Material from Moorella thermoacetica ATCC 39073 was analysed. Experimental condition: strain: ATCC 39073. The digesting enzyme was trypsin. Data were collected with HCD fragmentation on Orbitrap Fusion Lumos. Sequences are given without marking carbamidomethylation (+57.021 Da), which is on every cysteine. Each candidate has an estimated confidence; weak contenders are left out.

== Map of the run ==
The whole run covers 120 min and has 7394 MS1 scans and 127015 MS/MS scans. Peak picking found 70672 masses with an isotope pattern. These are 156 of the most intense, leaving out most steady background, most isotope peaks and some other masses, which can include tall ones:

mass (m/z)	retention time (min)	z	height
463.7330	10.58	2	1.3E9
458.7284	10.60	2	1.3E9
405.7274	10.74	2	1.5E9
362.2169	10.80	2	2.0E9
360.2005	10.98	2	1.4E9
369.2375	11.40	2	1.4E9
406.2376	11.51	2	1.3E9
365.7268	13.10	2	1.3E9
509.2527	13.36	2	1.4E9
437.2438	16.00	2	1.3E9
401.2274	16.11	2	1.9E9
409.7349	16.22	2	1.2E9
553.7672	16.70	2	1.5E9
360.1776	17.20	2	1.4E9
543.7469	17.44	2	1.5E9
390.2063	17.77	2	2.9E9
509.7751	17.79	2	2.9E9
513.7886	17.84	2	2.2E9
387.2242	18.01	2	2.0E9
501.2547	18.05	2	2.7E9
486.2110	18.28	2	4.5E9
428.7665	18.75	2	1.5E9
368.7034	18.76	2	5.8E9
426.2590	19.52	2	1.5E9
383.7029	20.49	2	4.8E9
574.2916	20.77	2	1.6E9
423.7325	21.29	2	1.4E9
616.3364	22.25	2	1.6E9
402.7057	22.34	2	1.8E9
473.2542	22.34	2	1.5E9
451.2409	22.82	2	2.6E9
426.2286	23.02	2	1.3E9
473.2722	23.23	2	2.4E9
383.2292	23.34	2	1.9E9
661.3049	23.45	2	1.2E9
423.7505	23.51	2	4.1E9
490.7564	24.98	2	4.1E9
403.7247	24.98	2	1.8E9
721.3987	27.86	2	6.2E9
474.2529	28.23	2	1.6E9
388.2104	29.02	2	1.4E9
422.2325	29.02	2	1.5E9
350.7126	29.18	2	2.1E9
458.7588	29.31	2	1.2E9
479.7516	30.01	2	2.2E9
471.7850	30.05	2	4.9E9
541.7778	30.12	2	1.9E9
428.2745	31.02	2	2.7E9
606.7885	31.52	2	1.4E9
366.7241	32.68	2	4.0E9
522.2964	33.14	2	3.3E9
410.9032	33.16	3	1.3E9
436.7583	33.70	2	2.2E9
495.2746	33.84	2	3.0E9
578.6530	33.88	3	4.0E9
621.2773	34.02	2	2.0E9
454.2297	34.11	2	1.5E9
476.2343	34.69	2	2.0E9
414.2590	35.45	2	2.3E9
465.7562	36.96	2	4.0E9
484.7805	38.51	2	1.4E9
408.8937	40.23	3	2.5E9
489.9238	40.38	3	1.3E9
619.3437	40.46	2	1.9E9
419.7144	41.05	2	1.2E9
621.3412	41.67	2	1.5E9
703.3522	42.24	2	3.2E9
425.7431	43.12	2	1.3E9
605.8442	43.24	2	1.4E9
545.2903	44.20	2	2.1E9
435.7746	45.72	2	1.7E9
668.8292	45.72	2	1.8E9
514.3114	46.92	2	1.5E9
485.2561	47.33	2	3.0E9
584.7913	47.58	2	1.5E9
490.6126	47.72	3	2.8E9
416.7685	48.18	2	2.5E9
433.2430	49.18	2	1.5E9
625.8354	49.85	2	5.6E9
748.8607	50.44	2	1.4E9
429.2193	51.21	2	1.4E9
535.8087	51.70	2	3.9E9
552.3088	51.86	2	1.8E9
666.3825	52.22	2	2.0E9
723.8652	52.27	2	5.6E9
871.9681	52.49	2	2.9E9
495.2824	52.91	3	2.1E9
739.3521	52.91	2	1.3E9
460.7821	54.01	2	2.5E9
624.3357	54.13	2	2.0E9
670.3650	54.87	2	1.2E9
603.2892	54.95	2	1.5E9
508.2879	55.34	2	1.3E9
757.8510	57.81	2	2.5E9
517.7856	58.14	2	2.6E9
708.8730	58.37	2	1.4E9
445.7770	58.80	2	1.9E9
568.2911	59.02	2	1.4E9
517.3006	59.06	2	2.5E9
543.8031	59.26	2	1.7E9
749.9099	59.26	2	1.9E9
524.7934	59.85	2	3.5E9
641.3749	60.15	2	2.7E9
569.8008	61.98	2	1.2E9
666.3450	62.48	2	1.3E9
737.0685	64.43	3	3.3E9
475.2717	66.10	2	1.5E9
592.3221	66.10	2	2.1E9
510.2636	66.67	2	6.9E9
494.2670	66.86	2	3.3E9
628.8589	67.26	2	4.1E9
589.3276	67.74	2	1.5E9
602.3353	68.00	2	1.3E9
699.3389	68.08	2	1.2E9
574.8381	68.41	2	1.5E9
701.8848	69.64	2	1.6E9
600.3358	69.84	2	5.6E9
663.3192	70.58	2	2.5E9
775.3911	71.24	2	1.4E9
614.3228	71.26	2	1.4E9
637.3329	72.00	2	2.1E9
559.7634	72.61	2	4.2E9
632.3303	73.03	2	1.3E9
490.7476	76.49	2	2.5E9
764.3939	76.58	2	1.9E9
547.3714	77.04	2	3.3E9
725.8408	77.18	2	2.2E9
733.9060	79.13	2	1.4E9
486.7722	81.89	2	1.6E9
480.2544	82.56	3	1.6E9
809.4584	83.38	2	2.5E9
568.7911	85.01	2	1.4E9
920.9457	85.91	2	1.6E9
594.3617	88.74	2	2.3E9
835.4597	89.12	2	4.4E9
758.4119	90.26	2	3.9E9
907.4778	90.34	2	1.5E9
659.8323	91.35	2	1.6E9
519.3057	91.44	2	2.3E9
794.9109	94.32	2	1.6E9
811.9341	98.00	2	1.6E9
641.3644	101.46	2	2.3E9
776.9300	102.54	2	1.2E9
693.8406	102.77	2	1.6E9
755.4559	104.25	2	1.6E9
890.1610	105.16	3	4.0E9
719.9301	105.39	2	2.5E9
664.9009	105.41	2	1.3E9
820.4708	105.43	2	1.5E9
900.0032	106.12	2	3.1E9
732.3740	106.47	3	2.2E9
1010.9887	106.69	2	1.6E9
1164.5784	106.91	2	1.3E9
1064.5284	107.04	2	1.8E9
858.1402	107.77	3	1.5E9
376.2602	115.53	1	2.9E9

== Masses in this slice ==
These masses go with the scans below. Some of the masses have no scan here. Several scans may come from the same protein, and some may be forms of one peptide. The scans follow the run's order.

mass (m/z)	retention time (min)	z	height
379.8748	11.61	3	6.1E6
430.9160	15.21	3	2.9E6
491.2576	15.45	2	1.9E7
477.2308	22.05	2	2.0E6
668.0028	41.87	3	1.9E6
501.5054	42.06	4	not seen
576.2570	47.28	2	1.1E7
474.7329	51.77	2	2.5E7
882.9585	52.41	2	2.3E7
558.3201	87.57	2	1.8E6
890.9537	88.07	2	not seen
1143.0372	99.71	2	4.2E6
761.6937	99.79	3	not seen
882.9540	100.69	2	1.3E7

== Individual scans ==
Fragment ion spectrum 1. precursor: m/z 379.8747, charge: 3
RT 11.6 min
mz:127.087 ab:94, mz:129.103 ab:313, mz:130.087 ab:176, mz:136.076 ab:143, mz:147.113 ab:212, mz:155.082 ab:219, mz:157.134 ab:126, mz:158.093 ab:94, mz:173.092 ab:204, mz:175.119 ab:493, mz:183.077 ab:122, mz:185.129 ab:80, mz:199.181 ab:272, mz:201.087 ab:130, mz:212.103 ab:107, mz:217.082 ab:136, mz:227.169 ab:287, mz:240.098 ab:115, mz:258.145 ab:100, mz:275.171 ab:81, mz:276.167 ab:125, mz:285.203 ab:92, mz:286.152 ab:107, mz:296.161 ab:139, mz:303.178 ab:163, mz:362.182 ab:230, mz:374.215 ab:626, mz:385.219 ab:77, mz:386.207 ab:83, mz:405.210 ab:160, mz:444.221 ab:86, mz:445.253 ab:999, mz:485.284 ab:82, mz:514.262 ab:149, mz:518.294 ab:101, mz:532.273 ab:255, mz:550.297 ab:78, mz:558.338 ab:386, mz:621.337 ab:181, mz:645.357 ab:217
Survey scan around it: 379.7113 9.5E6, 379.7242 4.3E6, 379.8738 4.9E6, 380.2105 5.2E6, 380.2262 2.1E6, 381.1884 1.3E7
Peptide call: unassigned

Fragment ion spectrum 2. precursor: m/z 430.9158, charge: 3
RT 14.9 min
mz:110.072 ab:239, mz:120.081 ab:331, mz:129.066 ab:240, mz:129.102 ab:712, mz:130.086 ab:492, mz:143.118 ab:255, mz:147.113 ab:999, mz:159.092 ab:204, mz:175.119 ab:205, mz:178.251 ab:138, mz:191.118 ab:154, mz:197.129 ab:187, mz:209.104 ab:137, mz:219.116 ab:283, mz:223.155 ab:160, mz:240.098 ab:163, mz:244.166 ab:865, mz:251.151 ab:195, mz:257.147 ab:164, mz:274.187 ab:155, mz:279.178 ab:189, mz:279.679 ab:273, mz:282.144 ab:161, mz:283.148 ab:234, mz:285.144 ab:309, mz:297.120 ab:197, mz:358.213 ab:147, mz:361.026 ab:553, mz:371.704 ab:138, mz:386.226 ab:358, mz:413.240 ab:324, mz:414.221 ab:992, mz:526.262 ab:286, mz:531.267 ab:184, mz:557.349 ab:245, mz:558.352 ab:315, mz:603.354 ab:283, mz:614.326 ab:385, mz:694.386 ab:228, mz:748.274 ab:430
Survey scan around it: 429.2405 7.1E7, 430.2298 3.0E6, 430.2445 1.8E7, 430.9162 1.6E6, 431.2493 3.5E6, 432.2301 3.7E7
Peptide call: FAHLKPEHIAK
Posterior probability: 90%
Peak identities:
147.113,y1 +K
694.386,y6
358.213,y9 3+ +HLK
219.116,b2 +FA
129.102,y1-H2O
130.086,y1-NH3
191.118,a2
110.072,imm H
120.081,imm F

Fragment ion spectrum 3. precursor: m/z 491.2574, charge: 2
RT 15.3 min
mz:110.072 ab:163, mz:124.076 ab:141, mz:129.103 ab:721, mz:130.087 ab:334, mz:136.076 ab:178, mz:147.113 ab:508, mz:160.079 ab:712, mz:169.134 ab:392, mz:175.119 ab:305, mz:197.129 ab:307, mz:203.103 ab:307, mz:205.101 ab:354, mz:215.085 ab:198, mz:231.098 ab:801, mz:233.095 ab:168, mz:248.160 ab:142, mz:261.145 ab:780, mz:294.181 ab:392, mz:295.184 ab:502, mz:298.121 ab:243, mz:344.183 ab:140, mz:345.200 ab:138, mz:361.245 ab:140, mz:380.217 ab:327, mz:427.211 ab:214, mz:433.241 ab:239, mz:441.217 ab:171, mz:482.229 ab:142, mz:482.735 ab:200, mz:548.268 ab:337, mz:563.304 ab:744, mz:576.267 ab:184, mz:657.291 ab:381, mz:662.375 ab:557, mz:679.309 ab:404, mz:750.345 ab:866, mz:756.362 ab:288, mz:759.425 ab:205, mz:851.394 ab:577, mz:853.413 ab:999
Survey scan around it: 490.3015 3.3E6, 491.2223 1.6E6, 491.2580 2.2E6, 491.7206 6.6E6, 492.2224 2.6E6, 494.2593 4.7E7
Peptide call: KPVSEYMK
Posterior probability: 99%
Peak identities:
147.113,y1 +K
441.217,y3 +YM
657.291,y5 +SE
756.362,y6 +V
853.413,y7 +P
427.211,y7 2+
129.103,y1-H2O
130.087,y1-NH3
576.267,int(PVSEY)
136.076,imm Y
Probable co-eluting peptide: MTAMDNATK (2+), giving b2 233.095, y2 248.160, y4 433.241, y5 548.268, y6 679.309, y7 750.345, y8 851.394

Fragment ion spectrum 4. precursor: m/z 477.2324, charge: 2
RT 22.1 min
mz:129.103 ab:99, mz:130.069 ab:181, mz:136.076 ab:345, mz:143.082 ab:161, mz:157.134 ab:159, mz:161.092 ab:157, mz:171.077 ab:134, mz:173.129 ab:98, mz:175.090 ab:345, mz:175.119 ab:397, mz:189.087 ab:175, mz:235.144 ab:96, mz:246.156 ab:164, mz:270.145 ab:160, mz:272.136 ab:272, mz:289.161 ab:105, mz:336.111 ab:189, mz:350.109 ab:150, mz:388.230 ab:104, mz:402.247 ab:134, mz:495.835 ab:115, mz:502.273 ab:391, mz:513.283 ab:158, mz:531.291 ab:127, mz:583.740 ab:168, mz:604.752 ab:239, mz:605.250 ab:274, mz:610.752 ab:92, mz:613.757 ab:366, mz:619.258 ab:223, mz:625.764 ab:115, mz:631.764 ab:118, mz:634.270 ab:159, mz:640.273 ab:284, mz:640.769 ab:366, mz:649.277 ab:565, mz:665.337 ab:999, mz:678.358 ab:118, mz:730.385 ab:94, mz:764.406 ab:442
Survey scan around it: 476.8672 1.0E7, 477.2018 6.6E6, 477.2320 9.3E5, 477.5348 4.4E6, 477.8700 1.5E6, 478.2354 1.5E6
Peptide call: M[+15.9949]QAFVDAR
Posterior probability: 90%
Peak identities:
175.119,y1 +R
246.156,y2 +A
678.358,y6

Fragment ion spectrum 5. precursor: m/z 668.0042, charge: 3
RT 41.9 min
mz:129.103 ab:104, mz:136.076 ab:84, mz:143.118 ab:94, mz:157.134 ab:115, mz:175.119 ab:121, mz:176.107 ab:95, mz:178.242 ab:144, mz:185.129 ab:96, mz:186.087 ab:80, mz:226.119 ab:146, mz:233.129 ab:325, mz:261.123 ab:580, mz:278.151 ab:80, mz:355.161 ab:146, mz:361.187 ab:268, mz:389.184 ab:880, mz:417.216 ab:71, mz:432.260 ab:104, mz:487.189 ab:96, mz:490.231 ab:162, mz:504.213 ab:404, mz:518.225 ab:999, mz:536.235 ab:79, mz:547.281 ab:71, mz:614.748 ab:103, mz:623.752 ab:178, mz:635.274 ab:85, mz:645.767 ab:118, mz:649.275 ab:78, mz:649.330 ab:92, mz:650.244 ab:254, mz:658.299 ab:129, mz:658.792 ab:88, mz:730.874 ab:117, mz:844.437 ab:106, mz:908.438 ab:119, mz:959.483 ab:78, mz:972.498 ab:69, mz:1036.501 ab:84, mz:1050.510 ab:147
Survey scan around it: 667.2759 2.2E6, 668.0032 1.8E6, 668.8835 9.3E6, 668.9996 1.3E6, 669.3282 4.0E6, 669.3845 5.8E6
Peptide call: GLNQEGPAYIHIHAPCPK
Posterior probability: 60%
Close rivals: other (40%)
Peak identities:
959.483,y8
730.874,y13 2+
129.103,y1-H2O
143.118,a2
136.076,imm Y

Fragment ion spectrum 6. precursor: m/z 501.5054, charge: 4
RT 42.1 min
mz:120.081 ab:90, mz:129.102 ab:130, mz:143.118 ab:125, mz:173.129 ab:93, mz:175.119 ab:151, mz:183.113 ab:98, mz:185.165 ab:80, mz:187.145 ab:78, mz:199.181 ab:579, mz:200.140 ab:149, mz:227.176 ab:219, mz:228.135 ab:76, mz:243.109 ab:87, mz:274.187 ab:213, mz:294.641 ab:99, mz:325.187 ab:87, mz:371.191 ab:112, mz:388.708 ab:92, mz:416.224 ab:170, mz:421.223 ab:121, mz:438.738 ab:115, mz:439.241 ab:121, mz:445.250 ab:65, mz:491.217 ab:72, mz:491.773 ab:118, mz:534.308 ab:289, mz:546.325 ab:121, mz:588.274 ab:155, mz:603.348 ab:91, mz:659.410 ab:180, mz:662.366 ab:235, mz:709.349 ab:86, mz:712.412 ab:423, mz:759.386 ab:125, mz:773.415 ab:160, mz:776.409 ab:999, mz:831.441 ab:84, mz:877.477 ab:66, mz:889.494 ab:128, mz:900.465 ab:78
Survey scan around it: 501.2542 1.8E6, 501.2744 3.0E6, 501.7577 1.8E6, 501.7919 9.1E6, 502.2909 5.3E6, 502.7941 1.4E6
Peptide call: GLNQEGPAYIHIHAPCPK isolated at M+1
Posterior probability: 45%
Close rivals: KSAAAFGM[+15.9949]QVIAYDPYVR (5%); other (50%)
The evidence is split between these peptides.
Peak identities, assuming the first:
709.349,y6
129.102,y1-H2O
143.118,a2

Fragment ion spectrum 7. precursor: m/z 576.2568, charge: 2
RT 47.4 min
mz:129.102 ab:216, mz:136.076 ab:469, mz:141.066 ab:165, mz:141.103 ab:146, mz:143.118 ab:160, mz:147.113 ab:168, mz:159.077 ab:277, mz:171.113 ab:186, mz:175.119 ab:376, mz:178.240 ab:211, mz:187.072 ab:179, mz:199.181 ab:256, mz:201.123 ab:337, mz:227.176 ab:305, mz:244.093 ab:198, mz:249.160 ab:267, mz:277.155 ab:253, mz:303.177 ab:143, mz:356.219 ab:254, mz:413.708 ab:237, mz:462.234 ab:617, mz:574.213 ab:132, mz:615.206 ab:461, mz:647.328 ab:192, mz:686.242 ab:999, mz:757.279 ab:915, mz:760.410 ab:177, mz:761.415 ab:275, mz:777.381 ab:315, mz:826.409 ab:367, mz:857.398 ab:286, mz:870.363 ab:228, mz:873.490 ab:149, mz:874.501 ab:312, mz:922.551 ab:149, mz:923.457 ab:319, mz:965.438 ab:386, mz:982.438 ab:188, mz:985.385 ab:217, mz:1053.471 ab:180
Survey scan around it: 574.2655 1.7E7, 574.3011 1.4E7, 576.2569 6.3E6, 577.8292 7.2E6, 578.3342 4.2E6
Peptide call: GEGMSWEEVK
Posterior probability: 90%
Peak identities:
147.113,y1 +K
777.381,y6
965.438,y8 +GM
187.072,b2 +GE
244.093,b3 +G
129.102,y1-H2O
159.077,a2

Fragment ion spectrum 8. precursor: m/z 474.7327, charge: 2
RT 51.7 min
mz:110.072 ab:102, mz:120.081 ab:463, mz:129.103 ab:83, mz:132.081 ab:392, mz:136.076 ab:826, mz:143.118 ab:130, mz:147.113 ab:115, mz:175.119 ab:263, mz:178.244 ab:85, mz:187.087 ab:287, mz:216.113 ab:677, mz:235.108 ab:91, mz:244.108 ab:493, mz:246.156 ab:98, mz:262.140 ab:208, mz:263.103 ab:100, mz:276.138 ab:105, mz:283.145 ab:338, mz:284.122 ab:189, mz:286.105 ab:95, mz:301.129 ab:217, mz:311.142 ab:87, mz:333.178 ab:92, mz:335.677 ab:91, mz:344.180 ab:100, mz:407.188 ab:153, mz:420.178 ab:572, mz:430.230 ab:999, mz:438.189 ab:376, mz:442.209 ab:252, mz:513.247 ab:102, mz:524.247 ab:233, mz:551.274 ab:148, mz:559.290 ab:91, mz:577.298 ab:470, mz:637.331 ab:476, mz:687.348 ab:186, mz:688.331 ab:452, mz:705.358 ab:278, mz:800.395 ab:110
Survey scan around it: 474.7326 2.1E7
Peptide call: GWQFPADK
Posterior probability: 99%
Peak identities:
147.113,y1 +K
262.140,y2 +D
333.178,y3 +A
430.230,y4 +P
577.298,y5 +F
705.358,y6 +Q
244.108,b2 +GW
129.103,y1-H2O
559.290,y5-H2O
687.348,y6-H2O
688.331,y6-NH3
344.180,y6-H2O 2+
216.113,a2
284.122,int(PAD)
120.081,imm F

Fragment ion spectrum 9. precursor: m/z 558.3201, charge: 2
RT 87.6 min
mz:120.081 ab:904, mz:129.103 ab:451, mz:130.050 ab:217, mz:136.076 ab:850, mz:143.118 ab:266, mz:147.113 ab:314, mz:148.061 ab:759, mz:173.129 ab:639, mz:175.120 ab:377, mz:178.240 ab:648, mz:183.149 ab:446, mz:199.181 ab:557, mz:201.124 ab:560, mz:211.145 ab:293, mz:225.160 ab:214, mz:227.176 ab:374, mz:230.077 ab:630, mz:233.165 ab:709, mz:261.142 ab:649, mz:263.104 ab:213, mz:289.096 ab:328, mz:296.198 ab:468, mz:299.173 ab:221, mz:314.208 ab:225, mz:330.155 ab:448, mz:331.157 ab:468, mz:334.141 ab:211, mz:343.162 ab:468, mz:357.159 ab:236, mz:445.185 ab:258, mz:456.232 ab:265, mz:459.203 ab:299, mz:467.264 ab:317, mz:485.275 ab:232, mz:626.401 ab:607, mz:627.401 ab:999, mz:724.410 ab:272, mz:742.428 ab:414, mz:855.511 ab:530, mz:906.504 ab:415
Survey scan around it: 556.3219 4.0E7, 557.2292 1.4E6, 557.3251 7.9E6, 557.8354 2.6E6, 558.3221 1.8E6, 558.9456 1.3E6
Peptide call: no reliable match

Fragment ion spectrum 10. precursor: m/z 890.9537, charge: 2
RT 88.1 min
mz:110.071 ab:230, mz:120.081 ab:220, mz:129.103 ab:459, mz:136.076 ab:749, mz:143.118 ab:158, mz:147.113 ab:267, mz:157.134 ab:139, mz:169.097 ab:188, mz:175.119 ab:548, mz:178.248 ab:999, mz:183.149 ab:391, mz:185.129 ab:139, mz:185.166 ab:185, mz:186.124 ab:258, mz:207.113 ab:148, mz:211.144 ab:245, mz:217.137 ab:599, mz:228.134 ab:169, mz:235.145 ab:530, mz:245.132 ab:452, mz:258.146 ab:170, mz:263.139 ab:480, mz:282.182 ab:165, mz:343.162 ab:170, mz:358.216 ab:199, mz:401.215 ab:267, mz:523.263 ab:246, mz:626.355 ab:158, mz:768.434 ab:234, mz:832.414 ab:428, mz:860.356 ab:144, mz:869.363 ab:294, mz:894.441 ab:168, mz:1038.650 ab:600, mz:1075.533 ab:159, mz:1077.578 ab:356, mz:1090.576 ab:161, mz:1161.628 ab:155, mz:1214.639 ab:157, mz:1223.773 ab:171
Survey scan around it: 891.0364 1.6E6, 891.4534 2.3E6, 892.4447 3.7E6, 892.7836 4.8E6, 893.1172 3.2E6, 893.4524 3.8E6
Peptide call: YVATASIGWPVDLM[+15.9949]NK
Posterior probability: 90%
Peak identities:
147.113,y1 +K
832.414,y7
1075.533,y9 +GW
263.139,b2 +YV
129.103,y1-H2O
245.132,b2-H2O
235.145,a2
258.146,int(SIG)
136.076,imm Y

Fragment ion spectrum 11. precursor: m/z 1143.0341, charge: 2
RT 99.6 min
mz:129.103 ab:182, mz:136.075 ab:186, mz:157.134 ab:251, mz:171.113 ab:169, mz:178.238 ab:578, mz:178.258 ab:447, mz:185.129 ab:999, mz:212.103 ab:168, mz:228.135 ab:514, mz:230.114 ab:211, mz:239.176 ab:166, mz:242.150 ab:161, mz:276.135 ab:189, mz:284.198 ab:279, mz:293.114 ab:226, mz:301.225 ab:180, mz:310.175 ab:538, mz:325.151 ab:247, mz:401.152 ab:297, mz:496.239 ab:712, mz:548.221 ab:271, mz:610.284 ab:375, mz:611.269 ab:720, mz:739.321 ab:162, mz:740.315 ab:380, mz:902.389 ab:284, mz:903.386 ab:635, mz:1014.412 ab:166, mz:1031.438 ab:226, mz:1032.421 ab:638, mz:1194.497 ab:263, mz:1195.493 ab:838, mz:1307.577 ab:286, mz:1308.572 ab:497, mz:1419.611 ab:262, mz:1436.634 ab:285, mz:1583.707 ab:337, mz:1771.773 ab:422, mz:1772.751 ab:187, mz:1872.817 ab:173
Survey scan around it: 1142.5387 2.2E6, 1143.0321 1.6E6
Peptide call: LAVQTGMFQLYEYEN[+0.9840]GEYK isolated at M+1
Posterior probability: 90%
Peak identities:
310.175,y2 +YK
496.239,y4 +GE
611.269,y5 +N[+0.9840]
740.315,y6 +E
903.386,y7 +Y
1032.421,y8 +E
1195.493,y9 +Y
1308.572,y10 +L
1436.634,y11 +Q
1583.707,y12 +F
1771.773,y14 +GM
1872.817,y15 +T
185.129,b2 +LA
284.198,b3 +V
129.103,y1-H2O
1014.412,y8-H2O
1419.611,y11-NH3
157.134,a2
171.113,int(AV)
212.103,int(QT-H2O)
228.135,int(VQ)
230.114,int(QT)
242.150,int(QL)
276.135,int(FQ)
293.114,int(YE)
136.075,imm Y

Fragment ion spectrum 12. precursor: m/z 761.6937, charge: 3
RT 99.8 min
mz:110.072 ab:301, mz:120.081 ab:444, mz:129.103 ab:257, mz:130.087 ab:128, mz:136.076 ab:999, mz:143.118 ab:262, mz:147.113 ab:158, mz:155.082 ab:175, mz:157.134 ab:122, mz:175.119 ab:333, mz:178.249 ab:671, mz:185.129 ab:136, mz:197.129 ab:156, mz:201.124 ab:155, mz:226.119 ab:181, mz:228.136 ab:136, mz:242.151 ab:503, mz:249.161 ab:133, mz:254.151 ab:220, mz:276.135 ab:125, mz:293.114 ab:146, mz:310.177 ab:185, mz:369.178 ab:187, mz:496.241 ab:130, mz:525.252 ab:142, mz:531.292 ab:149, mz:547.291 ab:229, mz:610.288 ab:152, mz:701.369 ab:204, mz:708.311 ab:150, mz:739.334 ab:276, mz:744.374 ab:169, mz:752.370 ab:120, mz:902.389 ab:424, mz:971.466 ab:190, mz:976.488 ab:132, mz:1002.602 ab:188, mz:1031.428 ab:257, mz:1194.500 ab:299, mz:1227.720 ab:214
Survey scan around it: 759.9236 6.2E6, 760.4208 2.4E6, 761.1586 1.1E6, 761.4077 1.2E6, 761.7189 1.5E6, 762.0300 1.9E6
Peptide call: LAVQTGMFQLYEYENGEYK
Posterior probability: 99%
Peak identities:
147.113,y1 +K
310.177,y2 +Y
496.241,y4 +GE
610.288,y5 +N
739.334,y6 +E
902.389,y7 +Y
1031.428,y8 +E
1194.500,y9 +Y
185.129,b2 +LA
701.369,b7
976.488,b9 +FQ
129.103,y1-H2O
130.087,y1-NH3
157.134,a2
228.136,int(VQ)
242.151,int(QL)
276.135,int(FQ)
293.114,int(YE)
120.081,imm F
136.076,imm Y

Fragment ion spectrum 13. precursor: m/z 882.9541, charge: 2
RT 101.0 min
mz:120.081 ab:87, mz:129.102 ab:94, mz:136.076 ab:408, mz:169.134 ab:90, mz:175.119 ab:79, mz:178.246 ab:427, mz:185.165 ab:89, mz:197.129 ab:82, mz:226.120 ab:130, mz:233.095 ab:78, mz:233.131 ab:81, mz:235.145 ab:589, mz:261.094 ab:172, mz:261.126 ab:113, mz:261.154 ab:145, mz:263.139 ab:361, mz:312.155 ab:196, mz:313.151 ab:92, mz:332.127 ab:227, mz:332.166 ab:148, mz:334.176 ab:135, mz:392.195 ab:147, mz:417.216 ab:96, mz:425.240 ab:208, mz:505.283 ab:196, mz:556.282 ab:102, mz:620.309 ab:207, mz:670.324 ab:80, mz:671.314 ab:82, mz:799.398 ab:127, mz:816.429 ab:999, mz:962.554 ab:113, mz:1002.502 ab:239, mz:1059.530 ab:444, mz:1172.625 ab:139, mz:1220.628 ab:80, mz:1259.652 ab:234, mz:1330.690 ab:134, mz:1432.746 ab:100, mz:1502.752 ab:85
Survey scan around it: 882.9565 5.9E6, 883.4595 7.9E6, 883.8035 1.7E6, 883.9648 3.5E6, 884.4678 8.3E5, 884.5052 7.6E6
Against scan 10, the neutral mass is about 16.00 Da lighter. Recurring here: that scan's b2. Shifted by that mass: scan 10's y7 to 816.429, y9 to 1059.530.
Peptide call: YVATASIGWPVDLMNK
Posterior probability: 99%
Peak identities:
261.154,y2 +NK
392.195,y3 +M
505.283,y4 +L
620.309,y5 +D
816.429,y7 +PV
1002.502,y8 +W
1059.530,y9 +G
1172.625,y10 +I
1259.652,y11 +S
1330.690,y12 +A
1502.752,y14 +AT
263.139,b2 +YV
334.176,b3 +A
129.102,y1-H2O
799.398,y7-NH3
417.216,b4-H2O
235.145,a2
169.134,int(PV-CO)
197.129,int(PV)
312.155,int(PVD)
425.240,int(PVDL)
556.282,int(PVDLM)
670.324,int(PVDLMN)
136.076,imm Y

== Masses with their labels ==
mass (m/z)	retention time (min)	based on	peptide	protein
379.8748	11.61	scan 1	unknown	-
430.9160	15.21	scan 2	FAHLKPEHIAK	Moth_1591
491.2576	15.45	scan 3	KPVSEYMK	Moth_1591
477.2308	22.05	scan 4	M[+15.9949]QAFVDAR	Moth_1591
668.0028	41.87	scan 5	GLNQEGPAYIHIHAPCPK (uncertain)	Moth_1591, if the peptide is right
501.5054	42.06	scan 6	GLNQEGPAYIHIHAPCPK isolated at M+1 (only a guess)	Moth_1591, if the peptide is right
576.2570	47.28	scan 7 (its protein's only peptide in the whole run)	GEGMSWEEVK	Addiction module component (A0A1J5NQS1) (rests on one peptide)
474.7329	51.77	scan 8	GWQFPADK	Moth_1591
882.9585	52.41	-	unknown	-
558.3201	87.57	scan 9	unknown	-
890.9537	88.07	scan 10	YVATASIGWPVDLM[+15.9949]NK	Moth_1591
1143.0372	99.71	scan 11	LAVQTGMFQLYEYEN[+0.9840]GEYK isolated at M+1	Moth_1591
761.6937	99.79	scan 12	LAVQTGMFQLYEYENGEYK	Moth_1591
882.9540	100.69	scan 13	YVATASIGWPVDLMNK	Moth_1591

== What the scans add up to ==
- Scans 2, 3, 4, 8, 10, 11, 12 and 13: 6 peptides of Oxalate oxidoreductase subunit beta (Moth_1591, Q2RI42). These scans cover residues 191-206, 228-235, 242-260, 269-276 and 281-299 of its 314 residues. Scans 5 and 6 may belong here too.